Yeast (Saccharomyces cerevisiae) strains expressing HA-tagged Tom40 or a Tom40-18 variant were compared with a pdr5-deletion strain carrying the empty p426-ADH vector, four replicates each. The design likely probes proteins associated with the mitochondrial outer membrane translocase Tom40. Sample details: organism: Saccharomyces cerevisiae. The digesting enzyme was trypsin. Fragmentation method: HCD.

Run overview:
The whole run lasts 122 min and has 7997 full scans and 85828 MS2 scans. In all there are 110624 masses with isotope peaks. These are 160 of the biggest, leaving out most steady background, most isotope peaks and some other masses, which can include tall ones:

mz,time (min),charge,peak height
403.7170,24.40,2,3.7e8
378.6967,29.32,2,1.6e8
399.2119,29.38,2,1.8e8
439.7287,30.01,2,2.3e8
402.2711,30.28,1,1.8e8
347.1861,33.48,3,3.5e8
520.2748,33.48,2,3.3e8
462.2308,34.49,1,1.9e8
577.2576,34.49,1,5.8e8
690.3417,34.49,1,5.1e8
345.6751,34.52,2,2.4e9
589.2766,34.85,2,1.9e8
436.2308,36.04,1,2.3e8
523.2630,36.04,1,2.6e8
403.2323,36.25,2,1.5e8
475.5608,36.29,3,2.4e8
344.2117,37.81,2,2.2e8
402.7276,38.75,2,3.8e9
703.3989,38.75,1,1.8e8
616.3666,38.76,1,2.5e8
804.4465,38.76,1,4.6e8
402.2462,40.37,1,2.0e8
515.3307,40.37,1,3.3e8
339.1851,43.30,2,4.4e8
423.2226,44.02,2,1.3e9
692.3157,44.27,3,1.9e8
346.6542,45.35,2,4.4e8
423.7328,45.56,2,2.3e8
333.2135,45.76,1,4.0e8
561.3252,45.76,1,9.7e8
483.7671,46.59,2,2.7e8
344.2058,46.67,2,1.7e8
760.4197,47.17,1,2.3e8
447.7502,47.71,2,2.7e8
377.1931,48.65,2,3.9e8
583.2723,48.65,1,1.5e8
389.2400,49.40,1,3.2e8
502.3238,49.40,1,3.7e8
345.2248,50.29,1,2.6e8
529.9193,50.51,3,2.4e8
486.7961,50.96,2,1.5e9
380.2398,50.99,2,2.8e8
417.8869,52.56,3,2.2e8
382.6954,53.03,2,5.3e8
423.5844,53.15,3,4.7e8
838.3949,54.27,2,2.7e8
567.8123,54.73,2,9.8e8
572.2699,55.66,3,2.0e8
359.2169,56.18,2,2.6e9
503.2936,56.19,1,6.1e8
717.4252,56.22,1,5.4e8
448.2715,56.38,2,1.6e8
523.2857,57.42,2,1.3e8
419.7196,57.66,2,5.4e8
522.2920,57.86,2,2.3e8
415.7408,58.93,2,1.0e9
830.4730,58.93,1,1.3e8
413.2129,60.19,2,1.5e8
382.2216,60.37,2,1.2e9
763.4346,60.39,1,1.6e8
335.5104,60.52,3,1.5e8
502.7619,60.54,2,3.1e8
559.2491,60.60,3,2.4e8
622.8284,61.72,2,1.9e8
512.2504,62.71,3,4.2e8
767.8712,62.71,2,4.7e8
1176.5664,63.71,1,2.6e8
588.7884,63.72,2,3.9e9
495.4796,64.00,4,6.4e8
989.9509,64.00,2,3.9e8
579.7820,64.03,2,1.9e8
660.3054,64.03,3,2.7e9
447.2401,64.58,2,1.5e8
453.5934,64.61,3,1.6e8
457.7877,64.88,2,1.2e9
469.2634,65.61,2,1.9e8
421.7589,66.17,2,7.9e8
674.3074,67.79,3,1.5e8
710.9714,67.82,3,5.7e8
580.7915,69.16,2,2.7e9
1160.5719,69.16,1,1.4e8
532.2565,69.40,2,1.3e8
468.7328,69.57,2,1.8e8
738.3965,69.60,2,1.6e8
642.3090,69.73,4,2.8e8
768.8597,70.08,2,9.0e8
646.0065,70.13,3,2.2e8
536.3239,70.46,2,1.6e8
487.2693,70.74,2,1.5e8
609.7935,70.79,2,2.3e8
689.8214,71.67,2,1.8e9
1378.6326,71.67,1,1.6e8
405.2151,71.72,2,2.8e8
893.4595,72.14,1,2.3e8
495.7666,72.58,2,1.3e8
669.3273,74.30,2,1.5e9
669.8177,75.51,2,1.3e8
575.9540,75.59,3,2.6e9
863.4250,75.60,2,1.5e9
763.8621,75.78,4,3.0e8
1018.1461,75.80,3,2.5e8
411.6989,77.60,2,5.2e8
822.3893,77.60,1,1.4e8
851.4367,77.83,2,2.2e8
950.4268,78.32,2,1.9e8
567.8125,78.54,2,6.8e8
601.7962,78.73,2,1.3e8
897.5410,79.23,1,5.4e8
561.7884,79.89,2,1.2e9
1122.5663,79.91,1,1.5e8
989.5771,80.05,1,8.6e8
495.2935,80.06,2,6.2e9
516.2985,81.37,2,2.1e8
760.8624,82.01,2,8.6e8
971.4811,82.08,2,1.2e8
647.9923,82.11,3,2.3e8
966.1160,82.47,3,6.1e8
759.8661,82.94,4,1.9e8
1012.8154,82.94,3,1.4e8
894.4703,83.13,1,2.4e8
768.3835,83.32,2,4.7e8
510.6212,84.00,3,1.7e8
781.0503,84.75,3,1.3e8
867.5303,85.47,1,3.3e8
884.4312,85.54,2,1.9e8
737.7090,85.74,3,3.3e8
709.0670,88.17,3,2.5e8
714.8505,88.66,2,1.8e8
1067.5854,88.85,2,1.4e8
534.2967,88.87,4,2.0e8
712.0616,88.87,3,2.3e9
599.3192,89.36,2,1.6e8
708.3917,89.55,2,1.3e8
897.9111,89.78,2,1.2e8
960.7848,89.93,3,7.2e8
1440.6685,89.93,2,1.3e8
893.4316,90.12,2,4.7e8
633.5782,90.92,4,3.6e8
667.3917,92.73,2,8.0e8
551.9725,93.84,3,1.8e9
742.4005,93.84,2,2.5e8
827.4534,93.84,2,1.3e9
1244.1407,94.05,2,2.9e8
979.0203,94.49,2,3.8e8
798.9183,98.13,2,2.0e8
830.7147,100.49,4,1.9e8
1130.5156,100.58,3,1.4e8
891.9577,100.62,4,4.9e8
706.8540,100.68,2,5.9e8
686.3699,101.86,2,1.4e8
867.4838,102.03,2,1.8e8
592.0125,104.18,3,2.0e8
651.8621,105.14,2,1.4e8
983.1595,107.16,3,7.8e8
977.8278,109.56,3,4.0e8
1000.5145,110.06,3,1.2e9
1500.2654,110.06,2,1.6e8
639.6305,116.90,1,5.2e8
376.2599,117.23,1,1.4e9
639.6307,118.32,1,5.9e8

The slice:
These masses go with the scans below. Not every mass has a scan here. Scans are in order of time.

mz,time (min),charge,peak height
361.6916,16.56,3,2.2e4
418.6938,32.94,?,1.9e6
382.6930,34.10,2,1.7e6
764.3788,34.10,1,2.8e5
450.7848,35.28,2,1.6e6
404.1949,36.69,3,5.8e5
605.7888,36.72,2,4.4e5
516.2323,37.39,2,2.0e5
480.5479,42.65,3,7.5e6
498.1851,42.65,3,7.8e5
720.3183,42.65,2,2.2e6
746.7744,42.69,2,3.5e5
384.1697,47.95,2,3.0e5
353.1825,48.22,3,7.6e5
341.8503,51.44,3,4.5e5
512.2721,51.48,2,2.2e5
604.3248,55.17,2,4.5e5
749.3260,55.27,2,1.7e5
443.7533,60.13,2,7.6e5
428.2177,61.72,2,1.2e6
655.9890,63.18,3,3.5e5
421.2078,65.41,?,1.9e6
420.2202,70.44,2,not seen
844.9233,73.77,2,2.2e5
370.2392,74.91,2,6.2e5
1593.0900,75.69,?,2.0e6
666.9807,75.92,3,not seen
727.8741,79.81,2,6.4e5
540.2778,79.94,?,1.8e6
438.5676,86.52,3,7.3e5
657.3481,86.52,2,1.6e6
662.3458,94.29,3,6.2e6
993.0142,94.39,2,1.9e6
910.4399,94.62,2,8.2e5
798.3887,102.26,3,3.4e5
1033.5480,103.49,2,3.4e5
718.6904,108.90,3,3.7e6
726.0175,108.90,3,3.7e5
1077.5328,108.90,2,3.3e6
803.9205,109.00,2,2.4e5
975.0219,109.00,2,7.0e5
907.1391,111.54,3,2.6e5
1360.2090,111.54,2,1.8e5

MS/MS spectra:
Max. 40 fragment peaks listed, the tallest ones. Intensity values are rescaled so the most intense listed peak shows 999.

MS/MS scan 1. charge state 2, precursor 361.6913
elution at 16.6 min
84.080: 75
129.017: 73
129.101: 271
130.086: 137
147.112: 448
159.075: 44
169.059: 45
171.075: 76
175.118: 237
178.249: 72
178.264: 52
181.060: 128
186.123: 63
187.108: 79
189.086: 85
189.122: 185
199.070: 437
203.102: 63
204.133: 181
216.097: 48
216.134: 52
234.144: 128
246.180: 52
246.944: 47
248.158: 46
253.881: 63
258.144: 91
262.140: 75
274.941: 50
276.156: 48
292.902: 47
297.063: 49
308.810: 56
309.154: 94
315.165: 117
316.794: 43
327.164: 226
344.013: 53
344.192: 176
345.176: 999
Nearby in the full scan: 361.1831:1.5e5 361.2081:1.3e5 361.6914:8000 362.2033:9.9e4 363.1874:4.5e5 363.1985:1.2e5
Fragment annotation: -
ID: none found

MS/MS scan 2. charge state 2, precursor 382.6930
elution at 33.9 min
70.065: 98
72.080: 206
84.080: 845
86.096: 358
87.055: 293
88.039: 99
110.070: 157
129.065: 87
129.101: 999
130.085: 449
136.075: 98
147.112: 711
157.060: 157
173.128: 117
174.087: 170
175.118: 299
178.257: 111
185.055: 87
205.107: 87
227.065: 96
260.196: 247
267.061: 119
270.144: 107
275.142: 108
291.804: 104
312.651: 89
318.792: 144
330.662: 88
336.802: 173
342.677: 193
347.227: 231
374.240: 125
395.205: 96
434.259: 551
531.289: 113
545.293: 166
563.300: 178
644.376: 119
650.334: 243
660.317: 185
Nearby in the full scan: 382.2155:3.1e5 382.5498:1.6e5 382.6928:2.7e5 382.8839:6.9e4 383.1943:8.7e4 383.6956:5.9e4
Fragment annotation: 147.112 (y1); 260.196 (y2); 347.227 (y3); 434.259 (y4); 563.300 (y5); 650.334 (y6); 129.101 (y1-18); 130.085 (y1-17); 545.293 (y5-18); 185.055 (b2-17); 87.055 (a1); 174.087 (a2); 84.080 (imm K-17); 86.096 (imm L/I)
ID: NSESSLK
Est. probability: 0.99

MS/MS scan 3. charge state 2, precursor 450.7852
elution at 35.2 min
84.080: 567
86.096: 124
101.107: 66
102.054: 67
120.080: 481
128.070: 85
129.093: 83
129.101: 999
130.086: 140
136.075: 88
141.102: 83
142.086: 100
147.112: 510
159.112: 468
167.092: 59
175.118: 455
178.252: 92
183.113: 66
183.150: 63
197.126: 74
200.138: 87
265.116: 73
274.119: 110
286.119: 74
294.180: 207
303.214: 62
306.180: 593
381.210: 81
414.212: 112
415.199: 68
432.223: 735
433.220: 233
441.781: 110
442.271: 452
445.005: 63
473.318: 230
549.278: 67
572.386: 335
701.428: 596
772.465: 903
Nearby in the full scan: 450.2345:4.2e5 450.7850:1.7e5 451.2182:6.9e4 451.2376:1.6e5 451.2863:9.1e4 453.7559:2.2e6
Fragment annotation: 175.118 (y1); 303.214 (y2); 473.318 (y4); 572.386 (y5); 701.428 (y6); 772.465 (y7); 200.138 (b2); 183.113 (b2-17); 101.107 (a1); 441.781 (precursor-18^2+); 442.271 (precursor-17^2+); 84.080 (imm K-17); 86.096 (imm L/I); 102.054 (imm E)
ID: KAEVGLKR
Est. probability: 0.99

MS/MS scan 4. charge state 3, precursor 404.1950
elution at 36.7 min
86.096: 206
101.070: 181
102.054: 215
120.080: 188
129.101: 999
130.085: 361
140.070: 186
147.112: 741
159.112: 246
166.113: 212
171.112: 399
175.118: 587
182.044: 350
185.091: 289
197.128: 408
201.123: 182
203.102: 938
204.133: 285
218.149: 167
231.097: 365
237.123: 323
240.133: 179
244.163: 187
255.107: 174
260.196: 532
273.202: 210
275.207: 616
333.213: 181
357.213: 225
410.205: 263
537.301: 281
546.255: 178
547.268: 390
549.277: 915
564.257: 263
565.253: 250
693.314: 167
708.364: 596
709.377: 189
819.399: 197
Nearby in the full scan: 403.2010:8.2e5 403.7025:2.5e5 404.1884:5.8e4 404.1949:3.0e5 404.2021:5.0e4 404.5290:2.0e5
Fragment annotation: 147.112 (y1); 275.207 (y2); 537.301 (y4); 708.364 (y6); 231.097 (b2); 129.101 (y1-18); 130.085 (y1-17); 819.399 (y7-17); 410.205 (y7-17^2+); 546.255 (y10-18^2+); 203.102 (a2); 101.070 (imm Q); 102.054 (imm E); 120.080 (imm F)
ID: TEGSQGNFDKK
Est. probability: 0.99

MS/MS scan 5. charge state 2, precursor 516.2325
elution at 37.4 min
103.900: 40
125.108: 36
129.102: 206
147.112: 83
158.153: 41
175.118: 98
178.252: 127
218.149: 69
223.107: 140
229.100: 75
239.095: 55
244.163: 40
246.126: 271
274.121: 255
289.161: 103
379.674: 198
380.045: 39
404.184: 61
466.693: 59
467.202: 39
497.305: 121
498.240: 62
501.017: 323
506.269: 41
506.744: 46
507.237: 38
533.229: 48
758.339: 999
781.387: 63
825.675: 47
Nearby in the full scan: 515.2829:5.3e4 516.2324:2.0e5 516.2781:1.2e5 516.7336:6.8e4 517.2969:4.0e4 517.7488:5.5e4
Fragment annotation: 175.118 (y1); 289.161 (y2); 404.184 (y3); 533.229 (y4); 758.339 (y6); 379.674 (y6^2+); 466.693 (y7^2+); 274.121 (b2); 246.126 (a2)
ID: VC[+71.0371]PQEDNR
Est. probability: 0.90

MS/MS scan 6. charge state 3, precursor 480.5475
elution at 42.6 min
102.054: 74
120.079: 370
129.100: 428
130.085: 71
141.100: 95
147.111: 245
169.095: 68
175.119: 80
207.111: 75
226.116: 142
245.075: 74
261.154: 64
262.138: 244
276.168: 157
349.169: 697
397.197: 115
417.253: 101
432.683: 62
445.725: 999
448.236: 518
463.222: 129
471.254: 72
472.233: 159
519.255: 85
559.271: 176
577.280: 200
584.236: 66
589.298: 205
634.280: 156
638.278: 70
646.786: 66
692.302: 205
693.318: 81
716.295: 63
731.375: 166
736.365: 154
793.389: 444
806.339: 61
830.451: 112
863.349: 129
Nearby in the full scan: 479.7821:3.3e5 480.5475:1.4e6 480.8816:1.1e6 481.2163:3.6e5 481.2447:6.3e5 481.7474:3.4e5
Fragment annotation: 147.111 (y1); 262.138 (y2); 349.169 (y3); 448.236 (y4); 577.280 (y5); 692.302 (y6); 806.339 (y7); 646.786 (y11^2+); 276.168 (b2); 519.255 (b4); 634.280 (b5); 863.349 (b7); 129.100 (y1-18); 130.085 (y1-17); 559.271 (y5-18); 245.075 (internal ED); 102.054 (imm E); 120.079 (imm F)
ID: FKNEDNDEVSDK
Est. probability: 0.99
Likely interfering peptide: APGFGDNRK (2+), giving 169.095 (b2); 226.116 (b3); 417.253 (y3); 589.298 (y5); 736.365 (y6); 793.389 (y7)

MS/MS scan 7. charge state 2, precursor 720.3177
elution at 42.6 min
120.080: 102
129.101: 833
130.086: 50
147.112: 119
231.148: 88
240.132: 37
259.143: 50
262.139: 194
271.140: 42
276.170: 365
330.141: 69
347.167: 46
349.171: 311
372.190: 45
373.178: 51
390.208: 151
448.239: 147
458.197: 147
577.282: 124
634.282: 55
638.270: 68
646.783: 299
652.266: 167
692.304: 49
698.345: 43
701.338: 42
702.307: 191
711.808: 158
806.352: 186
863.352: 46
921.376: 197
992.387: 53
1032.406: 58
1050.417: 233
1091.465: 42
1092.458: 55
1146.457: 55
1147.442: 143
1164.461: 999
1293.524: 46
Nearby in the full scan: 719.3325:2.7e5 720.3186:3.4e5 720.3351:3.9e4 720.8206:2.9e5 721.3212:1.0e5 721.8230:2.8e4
Same neutral mass as scan 6, at another charge and at about the same time. Recurring here: that scan's y1, y2, y3, y4, y5, y6, y7 and y11^2+.
Fragment annotation: 147.112 (y1); 262.139 (y2); 349.171 (y3); 448.239 (y4); 577.282 (y5); 692.304 (y6); 806.352 (y7); 921.376 (y8); 1050.417 (y9); 1164.461 (y10); 646.783 (y11^2+); 276.170 (b2); 390.208 (b3); 634.282 (b5); 863.352 (b7); 992.387 (b8); 1091.465 (b9); 1293.524 (b11); 129.101 (y1-18); 130.086 (y1-17); 1032.406 (y9-18); 1146.457 (y10-18); 1147.442 (y10-17); 259.143 (b2-17); 711.808 (precursor-17^2+); 372.190 (internal KNE); 120.080 (imm F)
ID: FKNEDNDEVSDK
Est. probability: 0.99

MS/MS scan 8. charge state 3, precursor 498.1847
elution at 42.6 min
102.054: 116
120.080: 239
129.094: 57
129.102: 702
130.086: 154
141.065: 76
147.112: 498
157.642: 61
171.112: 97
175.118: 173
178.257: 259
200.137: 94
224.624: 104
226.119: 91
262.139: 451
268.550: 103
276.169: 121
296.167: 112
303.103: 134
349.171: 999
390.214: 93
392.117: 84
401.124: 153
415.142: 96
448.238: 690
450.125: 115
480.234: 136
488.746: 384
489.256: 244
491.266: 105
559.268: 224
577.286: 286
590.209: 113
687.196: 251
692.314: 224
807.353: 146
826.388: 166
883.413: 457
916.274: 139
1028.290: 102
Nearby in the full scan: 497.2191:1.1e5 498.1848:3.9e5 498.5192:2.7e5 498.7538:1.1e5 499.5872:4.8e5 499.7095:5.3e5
Relative to scan 7, this peptide measures about 52.91 Da heavier. Recurring here: that scan's b2, b3, y1, y2, y3, y4, y5 and y6. Shifted by that mass: that scan's b5 to 687.196, b7 to 916.274.
Fragment annotation: 147.112 (y1); 262.139 (y2); 349.171 (y3); 448.238 (y4); 224.624 (y4^2+); 577.286 (y5); 692.314 (y6); 276.169 (b2); 390.214 (b3); 687.196 (b5); 401.124 (b6^2+); 916.274 (b7); 129.102 (y1-18); 130.086 (y1-17); 559.268 (y5-18); 392.117 (b6-18^2+); 450.125 (b7-17^2+); 1028.290 (b8-17); 102.054 (imm E); 120.080 (imm F)
ID: FKNEDNDEVSDK and an iron(III) ion in place of three protons (+52.911 Da), position not fixed by the fragments
Est. probability: 0.90

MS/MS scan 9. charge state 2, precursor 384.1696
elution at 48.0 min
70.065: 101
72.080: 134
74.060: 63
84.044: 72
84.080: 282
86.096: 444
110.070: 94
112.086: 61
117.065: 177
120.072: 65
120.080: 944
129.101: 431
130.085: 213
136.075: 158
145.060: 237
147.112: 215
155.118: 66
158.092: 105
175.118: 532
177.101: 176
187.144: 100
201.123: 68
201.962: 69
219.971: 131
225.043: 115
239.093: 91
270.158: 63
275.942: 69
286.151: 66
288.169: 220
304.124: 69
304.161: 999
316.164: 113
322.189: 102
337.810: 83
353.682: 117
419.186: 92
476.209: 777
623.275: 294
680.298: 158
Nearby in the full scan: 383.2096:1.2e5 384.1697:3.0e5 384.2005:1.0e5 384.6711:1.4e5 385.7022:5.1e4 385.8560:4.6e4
Fragment annotation: 175.118 (y1); 304.161 (y2); 419.186 (y3); 476.209 (y4); 623.275 (y5); 680.298 (y6); 145.060 (b2); 158.092 (y1-17); 286.151 (y2-18); 117.065 (a2); 84.044 (imm E-18); 112.086 (imm R-17); 120.080 (imm F)
ID: SGFGDER
Est. probability: 0.99

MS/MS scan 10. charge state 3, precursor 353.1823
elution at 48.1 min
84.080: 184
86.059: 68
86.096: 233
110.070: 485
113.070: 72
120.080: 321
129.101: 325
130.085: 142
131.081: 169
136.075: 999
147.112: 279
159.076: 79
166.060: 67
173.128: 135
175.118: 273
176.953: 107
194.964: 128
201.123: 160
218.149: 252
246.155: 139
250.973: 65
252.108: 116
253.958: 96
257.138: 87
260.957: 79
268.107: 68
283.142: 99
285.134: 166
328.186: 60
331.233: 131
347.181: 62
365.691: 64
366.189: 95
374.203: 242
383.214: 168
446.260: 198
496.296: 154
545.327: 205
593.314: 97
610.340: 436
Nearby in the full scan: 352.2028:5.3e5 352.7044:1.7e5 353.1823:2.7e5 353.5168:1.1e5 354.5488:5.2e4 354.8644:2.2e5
Fragment annotation: 175.118 (y1); 246.155 (y2); 383.214 (y3); 496.296 (y4); 610.340 (y5); 374.203 (y6^2+); 366.189 (y3-17); 593.314 (y5-17); 365.691 (y6-17^2+); 283.142 (a2); 347.181 (precursor-18^3+); 252.108 (internal HN); 257.138 (internal FH-28); 285.134 (internal FH); 86.096 (imm L/I); 110.070 (imm H); 120.080 (imm F); 136.075 (imm Y)
ID: YFHNLHAR
Est. probability: 0.99

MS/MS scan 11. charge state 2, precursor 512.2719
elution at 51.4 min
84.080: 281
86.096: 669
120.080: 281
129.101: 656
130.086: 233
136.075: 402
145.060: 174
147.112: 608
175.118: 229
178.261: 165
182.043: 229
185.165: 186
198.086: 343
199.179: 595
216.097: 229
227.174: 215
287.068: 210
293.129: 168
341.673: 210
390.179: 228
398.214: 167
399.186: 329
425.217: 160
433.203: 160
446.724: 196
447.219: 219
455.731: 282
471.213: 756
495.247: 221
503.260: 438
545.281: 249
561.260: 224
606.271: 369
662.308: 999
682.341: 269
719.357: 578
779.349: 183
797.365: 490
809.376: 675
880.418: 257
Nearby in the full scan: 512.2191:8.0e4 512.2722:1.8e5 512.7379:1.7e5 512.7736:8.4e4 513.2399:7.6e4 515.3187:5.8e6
Fragment annotation: 147.112 (y1); 398.214 (y3); 545.281 (y4); 682.341 (y5); 341.673 (y5^2+); 797.365 (y6); 399.186 (y6^2+); 455.731 (y7^2+); 227.174 (b2); 129.101 (y1-18); 130.086 (y1-17); 779.349 (y6-18); 390.179 (y6-18^2+); 446.724 (y7-18^2+); 447.219 (y7-17^2+); 199.179 (a2); 503.260 (precursor-18^2+); 84.080 (imm K-17); 86.096 (imm L/I); 120.080 (imm F)
ID: LLDHFNHK
Est. probability: 0.99
Likely interfering peptide: GSAFTQEER (2+), giving 145.060 (b2); 175.118 (y1); 216.097 (b3); 433.203 (y3); 561.260 (y4); 662.308 (y5); 809.376 (y6); 880.418 (y7)

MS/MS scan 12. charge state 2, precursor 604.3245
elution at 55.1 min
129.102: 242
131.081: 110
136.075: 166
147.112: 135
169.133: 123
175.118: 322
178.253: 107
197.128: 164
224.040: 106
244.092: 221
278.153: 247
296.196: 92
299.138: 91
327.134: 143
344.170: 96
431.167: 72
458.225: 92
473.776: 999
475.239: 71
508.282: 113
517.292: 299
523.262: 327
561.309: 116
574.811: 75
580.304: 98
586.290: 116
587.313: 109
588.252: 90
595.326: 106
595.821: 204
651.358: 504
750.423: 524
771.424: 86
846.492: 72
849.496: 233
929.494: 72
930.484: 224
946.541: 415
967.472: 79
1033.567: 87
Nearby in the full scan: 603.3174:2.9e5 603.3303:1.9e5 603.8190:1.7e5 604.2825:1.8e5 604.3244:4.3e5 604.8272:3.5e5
Fragment annotation: 175.118 (y1); 523.262 (y4); 651.358 (y5); 750.423 (y6); 849.496 (y7); 946.541 (y8); 473.776 (y8^2+); 1033.567 (y9); 517.292 (y9^2+); 458.225 (b5); 508.282 (y9-18^2+); 244.092 (b3-18); 595.326 (precursor-18^2+); 595.821 (precursor-17^2+); 169.133 (internal PV-28); 197.128 (internal PV); 296.196 (internal PVV)
ID: SSSPVVKSFNR
Est. probability: 0.99

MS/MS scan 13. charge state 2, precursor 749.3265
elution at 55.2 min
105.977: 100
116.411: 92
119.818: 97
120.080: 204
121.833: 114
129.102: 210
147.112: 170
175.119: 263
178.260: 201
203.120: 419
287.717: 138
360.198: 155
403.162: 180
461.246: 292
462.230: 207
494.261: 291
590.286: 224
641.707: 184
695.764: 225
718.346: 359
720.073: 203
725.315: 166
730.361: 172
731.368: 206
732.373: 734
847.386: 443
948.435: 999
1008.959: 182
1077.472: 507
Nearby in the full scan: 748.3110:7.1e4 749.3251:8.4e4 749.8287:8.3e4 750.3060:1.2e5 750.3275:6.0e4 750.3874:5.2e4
Fragment annotation: 175.119 (y1); 360.198 (y3); 461.246 (y4); 590.286 (y5); 718.346 (y6); 847.386 (y7); 948.435 (y8); 1077.472 (y9); 403.162 (b4-18); 120.080 (imm F)
ID: EGSFETEQETANR
Est. probability: 0.99

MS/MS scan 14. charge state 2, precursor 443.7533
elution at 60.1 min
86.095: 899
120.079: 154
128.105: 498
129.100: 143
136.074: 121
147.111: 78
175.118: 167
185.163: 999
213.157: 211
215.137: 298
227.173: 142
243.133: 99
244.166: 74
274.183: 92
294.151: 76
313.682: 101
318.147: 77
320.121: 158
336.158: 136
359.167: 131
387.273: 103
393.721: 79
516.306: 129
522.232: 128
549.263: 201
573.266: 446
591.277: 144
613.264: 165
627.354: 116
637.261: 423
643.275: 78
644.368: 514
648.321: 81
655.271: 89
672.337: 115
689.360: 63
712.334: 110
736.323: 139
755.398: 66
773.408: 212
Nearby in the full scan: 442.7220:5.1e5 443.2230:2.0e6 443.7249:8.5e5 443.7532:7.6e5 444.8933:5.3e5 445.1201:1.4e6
Fragment annotation: 175.118 (y1); 274.183 (y2); 387.273 (y3); 516.306 (y4); 644.368 (y5); 773.408 (y6); 243.133 (b2); 313.682 (y5-18^2+); 755.398 (y6-18); 215.137 (a2); 86.095 (imm L/I)
ID: LEQELVR
Est. probability: 0.99

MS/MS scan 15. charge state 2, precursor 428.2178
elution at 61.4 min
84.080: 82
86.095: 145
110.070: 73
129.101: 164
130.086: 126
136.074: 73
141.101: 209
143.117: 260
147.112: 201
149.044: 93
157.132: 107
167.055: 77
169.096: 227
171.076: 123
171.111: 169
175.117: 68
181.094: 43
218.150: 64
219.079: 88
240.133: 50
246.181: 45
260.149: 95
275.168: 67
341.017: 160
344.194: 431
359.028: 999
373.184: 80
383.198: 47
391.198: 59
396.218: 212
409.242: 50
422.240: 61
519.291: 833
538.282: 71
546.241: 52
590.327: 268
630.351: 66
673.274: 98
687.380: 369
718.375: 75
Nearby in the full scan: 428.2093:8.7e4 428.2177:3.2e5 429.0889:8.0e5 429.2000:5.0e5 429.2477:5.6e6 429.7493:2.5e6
Fragment annotation: 147.112 (y1); 246.181 (y2); 409.242 (y3); 538.282 (y4); 129.101 (y1-18); 130.086 (y1-17); 396.218 (precursor-64^2+); 84.080 (imm K-17); 86.095 (imm L/I); 136.074 (imm Y)
ID: M(ox)GLEYVK
Est. probability: 0.90

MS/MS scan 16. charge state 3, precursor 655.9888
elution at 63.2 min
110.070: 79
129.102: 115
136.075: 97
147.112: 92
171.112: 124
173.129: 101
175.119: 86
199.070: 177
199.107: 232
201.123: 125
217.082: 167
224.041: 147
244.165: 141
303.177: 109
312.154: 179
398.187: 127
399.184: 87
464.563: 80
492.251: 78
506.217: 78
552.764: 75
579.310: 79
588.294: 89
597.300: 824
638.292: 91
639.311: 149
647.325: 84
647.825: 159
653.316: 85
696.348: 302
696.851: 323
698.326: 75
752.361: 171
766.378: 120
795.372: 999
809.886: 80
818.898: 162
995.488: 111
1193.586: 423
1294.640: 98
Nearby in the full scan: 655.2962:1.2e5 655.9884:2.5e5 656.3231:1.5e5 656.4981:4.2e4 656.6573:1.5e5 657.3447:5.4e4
Fragment annotation: 175.119 (y1); 303.177 (y2); 698.326 (y5); 795.372 (y6); 398.187 (y6^2+); 995.488 (y8); 1193.586 (y10); 597.300 (y10^2+); 1294.640 (y11); 647.825 (y11^2+); 696.348 (y12^2+); 818.898 (y15^2+); 217.082 (b2); 588.294 (y10-18^2+); 639.311 (y11-17^2+); 766.378 (y14-18^2+); 809.886 (y15-18^2+); 199.070 (b2-18); 312.154 (b3-18); 399.184 (b4-18); 171.112 (internal TP-28); 173.129 (internal SI-28); 199.107 (internal TP); 201.123 (internal SI); 110.070 (imm H); 696.851 (y12^2+ isotope)
ID: ESISGTPTPTSIPHEEQR
Est. probability: 0.99

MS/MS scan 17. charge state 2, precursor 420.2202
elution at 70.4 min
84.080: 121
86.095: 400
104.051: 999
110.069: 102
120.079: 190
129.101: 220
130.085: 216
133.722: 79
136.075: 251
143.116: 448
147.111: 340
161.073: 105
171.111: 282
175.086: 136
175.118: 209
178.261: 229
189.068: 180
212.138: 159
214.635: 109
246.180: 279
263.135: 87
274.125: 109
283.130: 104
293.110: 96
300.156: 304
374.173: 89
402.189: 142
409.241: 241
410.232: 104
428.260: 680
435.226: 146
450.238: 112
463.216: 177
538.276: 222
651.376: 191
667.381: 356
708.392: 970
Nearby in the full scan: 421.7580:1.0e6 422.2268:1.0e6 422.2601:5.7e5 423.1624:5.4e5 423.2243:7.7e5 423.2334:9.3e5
Compared with scan 15, the neutral mass is about 16.00 Da lighter. Recurring here: scan 15's y1, y2, y3 and y4.
Fragment annotation: 147.111 (y1); 246.180 (y2); 409.241 (y3); 538.276 (y4); 708.392 (y6); 189.068 (b2); 129.101 (y1-18); 130.085 (y1-17); 161.073 (a2); 143.116 (internal GL-28); 171.111 (internal GL); 263.135 (internal YV); 293.110 (internal EY); 463.216 (internal GLEY); 84.080 (imm K-17); 86.095 (imm L/I); 104.051 (imm M); 136.075 (imm Y)
ID: MGLEYVK
Est. probability: 0.99

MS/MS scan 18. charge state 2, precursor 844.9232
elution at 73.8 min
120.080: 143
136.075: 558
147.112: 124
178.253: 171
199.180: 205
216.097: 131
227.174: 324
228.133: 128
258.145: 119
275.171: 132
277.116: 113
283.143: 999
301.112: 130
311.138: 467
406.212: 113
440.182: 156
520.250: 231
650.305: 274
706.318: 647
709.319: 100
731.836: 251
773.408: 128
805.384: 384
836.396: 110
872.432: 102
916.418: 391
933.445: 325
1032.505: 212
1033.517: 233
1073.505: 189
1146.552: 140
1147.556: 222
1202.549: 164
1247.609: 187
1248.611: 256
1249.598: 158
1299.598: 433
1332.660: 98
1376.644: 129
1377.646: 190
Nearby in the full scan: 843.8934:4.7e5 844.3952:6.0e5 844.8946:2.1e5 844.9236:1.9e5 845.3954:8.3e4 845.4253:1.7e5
Fragment annotation: 147.112 (y1); 872.432 (y8); 1073.505 (y10); 1202.549 (y11); 1299.598 (y12); 650.305 (y12^2+); 731.836 (y13^2+); 227.174 (b2); 199.180 (a2); 120.080 (imm F); 136.075 (imm Y)
ID: ILYPENSTTTTFSSK
Est. probability: 0.90

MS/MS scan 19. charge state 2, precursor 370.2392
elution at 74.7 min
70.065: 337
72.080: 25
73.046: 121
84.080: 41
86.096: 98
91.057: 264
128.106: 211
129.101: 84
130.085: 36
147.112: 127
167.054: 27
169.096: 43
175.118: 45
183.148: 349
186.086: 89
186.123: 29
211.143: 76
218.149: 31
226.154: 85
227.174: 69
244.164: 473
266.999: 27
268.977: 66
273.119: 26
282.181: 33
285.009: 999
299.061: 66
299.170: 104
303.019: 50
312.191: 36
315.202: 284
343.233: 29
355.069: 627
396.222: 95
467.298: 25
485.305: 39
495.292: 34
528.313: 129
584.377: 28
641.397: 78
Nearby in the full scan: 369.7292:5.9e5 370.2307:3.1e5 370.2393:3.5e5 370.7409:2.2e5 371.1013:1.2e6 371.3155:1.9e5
Fragment annotation: 147.112 (y1); 218.149 (y2); 315.202 (y3); 485.305 (y5); 584.377 (y6); 312.191 (b3); 129.101 (y1-18); 130.085 (y1-17); 128.106 (a1); 227.174 (a2); 282.181 (internal IPA); 70.065 (imm P); 72.080 (imm V); 84.080 (imm K-17); 86.096 (imm L/I)
ID: (ac)-LVGIPAK
Est. probability: 0.75

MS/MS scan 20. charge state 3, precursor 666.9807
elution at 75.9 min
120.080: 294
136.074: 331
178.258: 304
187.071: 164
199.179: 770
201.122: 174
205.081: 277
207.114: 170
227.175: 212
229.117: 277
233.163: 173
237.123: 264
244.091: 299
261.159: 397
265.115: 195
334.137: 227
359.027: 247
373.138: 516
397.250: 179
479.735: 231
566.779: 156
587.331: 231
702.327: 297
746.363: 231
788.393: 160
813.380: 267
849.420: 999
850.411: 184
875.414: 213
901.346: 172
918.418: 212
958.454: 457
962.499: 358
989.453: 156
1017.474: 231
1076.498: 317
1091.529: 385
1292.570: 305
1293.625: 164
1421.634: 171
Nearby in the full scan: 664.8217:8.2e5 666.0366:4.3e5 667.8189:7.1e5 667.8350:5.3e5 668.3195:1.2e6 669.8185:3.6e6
Fragment annotation: 397.250 (y3); 788.393 (y6); 875.414 (y7); 989.453 (y8); 1076.498 (y9); 1292.570 (y11); 1421.634 (y12); 227.175 (b2); 918.418 (b16-17^2+); 199.179 (a2); 120.080 (imm F); 136.074 (imm Y)
ID: LLSTYESESNSFDEHIK
Est. probability: 0.99

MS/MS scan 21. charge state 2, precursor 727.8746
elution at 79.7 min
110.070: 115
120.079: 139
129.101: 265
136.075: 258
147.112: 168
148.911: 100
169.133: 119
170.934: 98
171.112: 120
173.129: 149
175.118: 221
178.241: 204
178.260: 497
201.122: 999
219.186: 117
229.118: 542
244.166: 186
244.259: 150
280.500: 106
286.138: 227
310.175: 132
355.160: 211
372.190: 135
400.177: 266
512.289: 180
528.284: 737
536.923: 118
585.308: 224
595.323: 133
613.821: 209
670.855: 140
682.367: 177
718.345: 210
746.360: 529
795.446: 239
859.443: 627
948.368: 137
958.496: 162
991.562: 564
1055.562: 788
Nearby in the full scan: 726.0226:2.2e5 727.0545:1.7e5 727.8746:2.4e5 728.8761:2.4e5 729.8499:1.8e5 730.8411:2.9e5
Fragment annotation: 175.118 (y1); 512.289 (y4); 746.360 (y6); 859.443 (y7); 1055.562 (y9); 528.284 (y9^2+); 585.308 (y10^2+); 613.821 (y11^2+); 229.118 (b2); 286.138 (b3); 400.177 (b4); 795.446 (y7-64); 991.562 (y9-64); 201.122 (a2); 171.112 (internal LG); 110.070 (imm H)
ID: DLGNPVLSM(ox)HSIR
Est. probability: 0.99

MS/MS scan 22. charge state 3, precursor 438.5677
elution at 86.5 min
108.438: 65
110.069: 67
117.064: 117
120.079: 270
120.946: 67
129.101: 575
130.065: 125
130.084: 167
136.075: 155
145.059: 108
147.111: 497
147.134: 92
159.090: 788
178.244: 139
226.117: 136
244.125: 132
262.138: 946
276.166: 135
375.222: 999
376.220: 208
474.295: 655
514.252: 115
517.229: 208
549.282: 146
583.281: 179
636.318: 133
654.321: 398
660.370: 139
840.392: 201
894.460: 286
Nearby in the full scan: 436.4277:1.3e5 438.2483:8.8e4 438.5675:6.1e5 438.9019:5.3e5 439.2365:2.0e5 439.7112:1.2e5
Fragment annotation: 147.111 (y1); 262.138 (y2); 375.222 (y3); 474.295 (y4); 660.370 (y5); 894.460 (y7); 145.059 (b2); 583.281 (b5); 654.321 (b6); 840.392 (b7); 129.101 (y1-18); 130.084 (y1-17); 244.125 (y2-18); 636.318 (b6-18); 117.064 (a2); 276.166 (internal FK); 549.282 (internal KYAW); 120.079 (imm F); 136.075 (imm Y); 159.090 (imm W)
ID: GSFKYAWVLDK
Est. probability: 0.99

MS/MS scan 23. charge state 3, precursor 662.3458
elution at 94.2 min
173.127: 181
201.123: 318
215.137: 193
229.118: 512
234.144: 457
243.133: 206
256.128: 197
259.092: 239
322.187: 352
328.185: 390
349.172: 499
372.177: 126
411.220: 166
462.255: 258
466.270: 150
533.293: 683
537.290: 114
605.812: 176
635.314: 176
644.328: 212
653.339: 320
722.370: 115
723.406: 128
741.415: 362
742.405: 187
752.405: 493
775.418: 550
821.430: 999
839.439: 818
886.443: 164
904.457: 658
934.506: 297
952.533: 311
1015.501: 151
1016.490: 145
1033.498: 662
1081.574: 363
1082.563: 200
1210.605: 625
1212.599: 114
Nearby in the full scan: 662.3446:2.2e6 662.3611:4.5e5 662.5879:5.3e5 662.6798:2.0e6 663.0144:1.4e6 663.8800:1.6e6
Fragment annotation: 234.144 (y2); 349.172 (y3); 462.255 (y4); 533.293 (y5); 775.418 (y7); 904.457 (y8); 1033.498 (y9); 322.187 (b3); 653.339 (b6); 752.405 (b7); 839.439 (b8); 952.533 (b9); 1081.574 (b10); 1210.605 (b11); 605.812 (b11^2+); 644.328 (y6-18); 886.443 (y8-18); 1015.501 (y9-18); 1016.490 (y9-17); 821.430 (b8-18); 411.220 (b8-18^2+); 934.506 (b9-18); 173.127 (internal SI-28); 201.123 (internal SI); 215.137 (internal IE-28); 229.118 (internal ID); 243.133 (internal IE); 259.092 (internal EE); 372.177 (internal IEE)
ID: IAHPSFVSIEEIEAIDSK
Est. probability: 0.99

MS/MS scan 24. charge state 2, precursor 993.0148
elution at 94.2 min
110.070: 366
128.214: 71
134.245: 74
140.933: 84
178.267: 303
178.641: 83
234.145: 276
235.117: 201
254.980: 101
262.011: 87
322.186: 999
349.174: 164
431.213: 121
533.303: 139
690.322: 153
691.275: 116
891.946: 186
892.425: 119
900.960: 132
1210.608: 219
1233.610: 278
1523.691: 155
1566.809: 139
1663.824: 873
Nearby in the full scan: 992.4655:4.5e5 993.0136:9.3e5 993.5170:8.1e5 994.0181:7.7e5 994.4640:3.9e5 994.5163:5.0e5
The same neutral mass as scan 23, in a different charge state and at about the same time. Recurring here: that scan's b3, b11, y2, y3 and y5.
Fragment annotation: 234.145 (y2); 349.174 (y3); 533.303 (y5); 1233.610 (y11); 1566.809 (y14); 1663.824 (y15); 900.960 (y16^2+); 322.186 (b3); 1210.608 (b11); 891.946 (y16-18^2+); 892.425 (y16-17^2+); 235.117 (internal HP); 110.070 (imm H)
ID: IAHPSFVSIEEIEAIDSK
Est. probability: 0.90

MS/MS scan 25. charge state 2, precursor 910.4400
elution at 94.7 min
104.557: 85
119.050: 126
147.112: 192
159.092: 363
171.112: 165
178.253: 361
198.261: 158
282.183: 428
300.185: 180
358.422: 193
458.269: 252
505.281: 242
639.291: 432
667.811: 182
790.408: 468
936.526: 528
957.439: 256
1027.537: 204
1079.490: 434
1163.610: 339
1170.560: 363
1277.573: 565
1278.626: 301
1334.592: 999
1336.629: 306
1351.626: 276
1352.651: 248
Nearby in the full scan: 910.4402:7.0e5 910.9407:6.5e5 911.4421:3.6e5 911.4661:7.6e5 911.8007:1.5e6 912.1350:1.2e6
Fragment annotation: 147.112 (y1); 505.281 (y4); 790.408 (y7); 1079.490 (y9); 1277.573 (y11); 639.291 (y11^2+); 1334.592 (y12); 667.811 (y12^2+); 282.183 (b3-18); 171.112 (internal GL); 159.092 (imm W)
ID: VSIWGPTC[+71.0371]DGLDC[+71.0371]IAK
Est. probability: 0.90

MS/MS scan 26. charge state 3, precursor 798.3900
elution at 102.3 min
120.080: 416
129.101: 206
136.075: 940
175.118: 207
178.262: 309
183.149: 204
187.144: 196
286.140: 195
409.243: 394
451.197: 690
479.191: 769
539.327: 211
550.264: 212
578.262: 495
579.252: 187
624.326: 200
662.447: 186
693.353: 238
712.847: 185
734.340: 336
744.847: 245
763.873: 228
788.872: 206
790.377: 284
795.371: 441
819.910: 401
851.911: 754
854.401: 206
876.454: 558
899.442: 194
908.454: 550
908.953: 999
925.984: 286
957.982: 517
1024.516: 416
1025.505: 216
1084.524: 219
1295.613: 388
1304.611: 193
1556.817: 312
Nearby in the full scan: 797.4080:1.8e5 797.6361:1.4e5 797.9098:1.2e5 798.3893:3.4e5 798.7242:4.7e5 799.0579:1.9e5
Fragment annotation: 175.118 (y1); 744.847 (y13^2+); 795.371 (y14^2+); 851.911 (y15^2+); 908.454 (y16^2+); 957.982 (y17^2+); 693.353 (y18^3+); 479.191 (b4); 578.262 (b5); 712.847 (y13-64^2+); 819.910 (y15-64^2+); 876.454 (y16-64^2+); 899.442 (y16-18^2+); 925.984 (y17-64^2+); 451.197 (a4); 550.264 (a5); 120.080 (imm F); 136.075 (imm Y); 908.953 (y16^2+ isotope)
ID: (pyro)-QFGYVILTTSAGIM(ox)DHEEARR
Est. probability: 0.90

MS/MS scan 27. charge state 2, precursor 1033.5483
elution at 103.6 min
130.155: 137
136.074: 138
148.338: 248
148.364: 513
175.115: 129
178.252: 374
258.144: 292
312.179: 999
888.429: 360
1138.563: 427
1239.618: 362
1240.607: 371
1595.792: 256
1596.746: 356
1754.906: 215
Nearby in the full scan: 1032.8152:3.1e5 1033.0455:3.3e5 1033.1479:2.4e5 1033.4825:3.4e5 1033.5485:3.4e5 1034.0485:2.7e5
Fragment annotation: 312.179 (y2); 888.429 (y7); 1138.563 (y9); 1239.618 (y10); 1595.792 (y14); 258.144 (b3)
ID: VASVIGDAITHINTVFDHR as its M+1 isotope
Est. probability: 0.90

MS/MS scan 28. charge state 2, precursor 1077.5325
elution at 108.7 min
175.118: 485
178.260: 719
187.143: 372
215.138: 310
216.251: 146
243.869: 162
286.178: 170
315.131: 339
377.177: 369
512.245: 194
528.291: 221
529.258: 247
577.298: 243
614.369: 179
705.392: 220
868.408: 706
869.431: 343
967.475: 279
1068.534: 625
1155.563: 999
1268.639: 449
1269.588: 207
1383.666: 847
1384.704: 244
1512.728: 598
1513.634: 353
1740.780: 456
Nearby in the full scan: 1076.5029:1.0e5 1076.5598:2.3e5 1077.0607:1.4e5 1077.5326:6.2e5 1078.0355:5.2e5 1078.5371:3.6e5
Fragment annotation: 175.118 (y1); 377.177 (y3); 577.298 (y5); 868.408 (y7); 967.475 (y8); 1068.534 (y9); 1155.563 (y10); 1268.639 (y11); 1383.666 (y12); 1512.728 (y13); 215.138 (b2); 286.178 (b3); 529.258 (b5); 1269.588 (b12-17); 187.143 (a2); 315.131 (internal AQD)
ID: TLAQDLEDLSTVYQTVSDR
Est. probability: 0.99

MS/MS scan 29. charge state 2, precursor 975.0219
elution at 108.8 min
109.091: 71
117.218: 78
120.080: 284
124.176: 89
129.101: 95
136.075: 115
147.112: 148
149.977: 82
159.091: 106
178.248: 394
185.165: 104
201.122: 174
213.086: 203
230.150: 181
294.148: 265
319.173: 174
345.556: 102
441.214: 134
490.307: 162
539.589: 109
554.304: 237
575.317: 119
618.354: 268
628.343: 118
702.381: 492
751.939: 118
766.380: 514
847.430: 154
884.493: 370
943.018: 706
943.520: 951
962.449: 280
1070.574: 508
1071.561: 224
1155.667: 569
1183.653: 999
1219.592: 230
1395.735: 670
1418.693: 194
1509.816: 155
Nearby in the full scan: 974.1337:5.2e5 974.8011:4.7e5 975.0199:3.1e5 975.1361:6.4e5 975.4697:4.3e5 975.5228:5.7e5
Fragment annotation: 147.112 (y1); 294.148 (y2); 441.214 (y3); 554.304 (y4); 766.380 (y6); 884.493 (b8); 1070.574 (b9); 1183.653 (b10); 1395.735 (b12); 129.101 (y1-18); 230.150 (y2-64); 702.381 (y6-64); 1155.667 (a10); 943.018 (precursor-64^2+); 120.080 (imm F); 159.091 (imm W); 943.520 (precursor-64^2+ isotope)
ID: ARDLFPALWIPDLFM(ox)K
Est. probability: 0.90

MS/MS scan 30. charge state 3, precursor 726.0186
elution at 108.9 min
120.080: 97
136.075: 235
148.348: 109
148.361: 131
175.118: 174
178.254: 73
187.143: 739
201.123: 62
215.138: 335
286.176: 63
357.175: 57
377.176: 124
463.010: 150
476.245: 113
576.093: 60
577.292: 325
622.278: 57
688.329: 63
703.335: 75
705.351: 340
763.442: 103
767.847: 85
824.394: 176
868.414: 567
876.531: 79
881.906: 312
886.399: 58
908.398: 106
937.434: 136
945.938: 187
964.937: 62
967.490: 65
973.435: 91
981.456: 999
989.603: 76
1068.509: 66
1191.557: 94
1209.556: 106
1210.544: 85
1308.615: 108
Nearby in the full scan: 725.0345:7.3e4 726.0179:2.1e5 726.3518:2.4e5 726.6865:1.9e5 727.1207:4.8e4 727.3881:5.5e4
Relative to scan 28, this peptide measures about 21.98 Da heavier. Shared peaks include that scan's b2, b3, y1, y3, y5, y7 and y8.
Fragment annotation: 175.118 (y1); 377.176 (y3); 476.245 (y4); 577.292 (y5); 705.351 (y6); 868.414 (y7); 967.490 (y8); 703.335 (y12^2+); 767.847 (y13^2+); 824.394 (y14^2+); 881.906 (y15^2+); 945.938 (y16^2+); 981.456 (y17^2+); 215.138 (b2); 286.176 (b3); 908.398 (b8); 1209.556 (b11); 1308.615 (b12); 688.329 (y6-17); 1191.557 (b11-18); 187.143 (a2); 201.123 (internal LS); 357.175 (internal QDL); 136.075 (imm Y)
ID: TLAQDLEDLSTVYQTVSDR and a sodium ion in place of a proton (+21.982 Da), position not fixed by the fragments
Est. probability: 0.90

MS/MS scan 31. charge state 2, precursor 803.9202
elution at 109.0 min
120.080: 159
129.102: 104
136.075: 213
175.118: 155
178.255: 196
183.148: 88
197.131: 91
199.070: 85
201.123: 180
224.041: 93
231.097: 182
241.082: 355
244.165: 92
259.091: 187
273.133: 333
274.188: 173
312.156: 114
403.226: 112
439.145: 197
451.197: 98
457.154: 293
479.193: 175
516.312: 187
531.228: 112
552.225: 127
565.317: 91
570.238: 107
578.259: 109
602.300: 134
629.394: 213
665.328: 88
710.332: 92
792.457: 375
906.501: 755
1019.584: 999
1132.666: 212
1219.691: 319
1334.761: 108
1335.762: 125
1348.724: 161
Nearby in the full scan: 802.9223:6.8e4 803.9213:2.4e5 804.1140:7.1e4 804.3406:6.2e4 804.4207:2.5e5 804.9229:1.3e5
Fragment annotation: 175.118 (y1); 274.188 (y2); 403.226 (y3); 516.312 (y4); 629.394 (y5); 792.457 (y6); 906.501 (y7); 1019.584 (y8); 1132.666 (y9); 1219.691 (y10); 259.091 (b2); 241.082 (b2-18); 457.154 (b4-18); 570.238 (b5-18); 231.097 (a2); 201.123 (internal SI); 136.075 (imm Y)
ID: EEESILNYLLEVR
Est. probability: 0.99

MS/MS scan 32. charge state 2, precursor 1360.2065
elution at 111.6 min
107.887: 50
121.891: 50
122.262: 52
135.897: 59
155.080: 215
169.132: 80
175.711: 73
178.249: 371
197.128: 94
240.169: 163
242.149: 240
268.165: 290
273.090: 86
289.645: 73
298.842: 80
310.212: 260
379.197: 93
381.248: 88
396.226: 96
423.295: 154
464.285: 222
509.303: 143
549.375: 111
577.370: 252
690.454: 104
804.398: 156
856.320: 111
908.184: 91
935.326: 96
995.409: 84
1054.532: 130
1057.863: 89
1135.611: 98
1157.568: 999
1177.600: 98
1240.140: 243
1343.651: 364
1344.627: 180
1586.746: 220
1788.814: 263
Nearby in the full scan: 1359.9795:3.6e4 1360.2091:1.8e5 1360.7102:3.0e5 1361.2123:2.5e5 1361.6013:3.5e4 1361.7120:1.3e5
Fragment annotation: 804.398 (y6); 1157.568 (y9); 1343.651 (y10); 1586.746 (y12); 1788.814 (y14); 242.149 (b2); 396.226 (b4); 509.303 (b5); 379.197 (b4-17); 268.165 (internal PGL); 310.212 (internal LPV); 423.295 (internal LPVI); 464.285 (internal PGLPV); 577.370 (internal PGLPVI)
ID: LQPGLPVIISDGWWPQQWADWVK
Est. probability: 0.90

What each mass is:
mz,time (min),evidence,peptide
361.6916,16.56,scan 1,unknown
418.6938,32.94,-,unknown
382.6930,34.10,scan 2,NSESSLK
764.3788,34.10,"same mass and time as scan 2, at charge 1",NSESSLK
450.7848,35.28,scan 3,KAEVGLKR
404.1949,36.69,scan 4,TEGSQGNFDKK
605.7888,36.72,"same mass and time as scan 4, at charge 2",TEGSQGNFDKK
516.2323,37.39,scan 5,VC[+71.0371]PQEDNR
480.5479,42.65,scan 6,FKNEDNDEVSDK
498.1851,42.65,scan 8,FKNEDNDEVSDK + an iron(III) ion in place of three protons (+52.911 Da) (site open)
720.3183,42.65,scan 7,FKNEDNDEVSDK
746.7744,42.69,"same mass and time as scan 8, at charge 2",FKNEDNDEVSDK with an iron(III) ion in place of three protons (+52.911 Da); the site is not settled
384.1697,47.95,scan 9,SGFGDER
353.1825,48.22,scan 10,YFHNLHAR
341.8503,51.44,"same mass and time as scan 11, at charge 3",LLDHFNHK
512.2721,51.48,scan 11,LLDHFNHK
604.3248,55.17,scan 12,SSSPVVKSFNR
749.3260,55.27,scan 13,EGSFETEQETANR
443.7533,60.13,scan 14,LEQELVR
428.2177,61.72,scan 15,M(ox)GLEYVK
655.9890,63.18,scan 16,ESISGTPTPTSIPHEEQR
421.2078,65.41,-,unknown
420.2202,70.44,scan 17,MGLEYVK
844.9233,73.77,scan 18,ILYPENSTTTTFSSK
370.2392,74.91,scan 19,(ac)-LVGIPAK (uncertain)
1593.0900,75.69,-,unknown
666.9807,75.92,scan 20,LLSTYESESNSFDEHIK
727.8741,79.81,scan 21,DLGNPVLSM(ox)HSIR
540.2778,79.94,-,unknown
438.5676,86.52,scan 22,GSFKYAWVLDK
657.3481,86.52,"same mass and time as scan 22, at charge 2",GSFKYAWVLDK
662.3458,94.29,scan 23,IAHPSFVSIEEIEAIDSK
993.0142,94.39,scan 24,IAHPSFVSIEEIEAIDSK
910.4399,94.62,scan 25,VSIWGPTC[+71.0371]DGLDC[+71.0371]IAK
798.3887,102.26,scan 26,(pyro)-QFGYVILTTSAGIM(ox)DHEEARR
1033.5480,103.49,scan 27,VASVIGDAITHINTVFDHR as its M+1 isotope
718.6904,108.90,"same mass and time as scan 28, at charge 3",TLAQDLEDLSTVYQTVSDR
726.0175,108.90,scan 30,"TLAQDLEDLSTVYQTVSDR plus a sodium ion in place of a proton (+21.982 Da), site not determined"
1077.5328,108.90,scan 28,TLAQDLEDLSTVYQTVSDR
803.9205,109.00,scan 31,EEESILNYLLEVR
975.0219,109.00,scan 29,ARDLFPALWIPDLFM(ox)K
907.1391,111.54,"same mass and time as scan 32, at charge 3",LQPGLPVIISDGWWPQQWADWVK
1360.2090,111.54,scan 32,LQPGLPVIISDGWWPQQWADWVK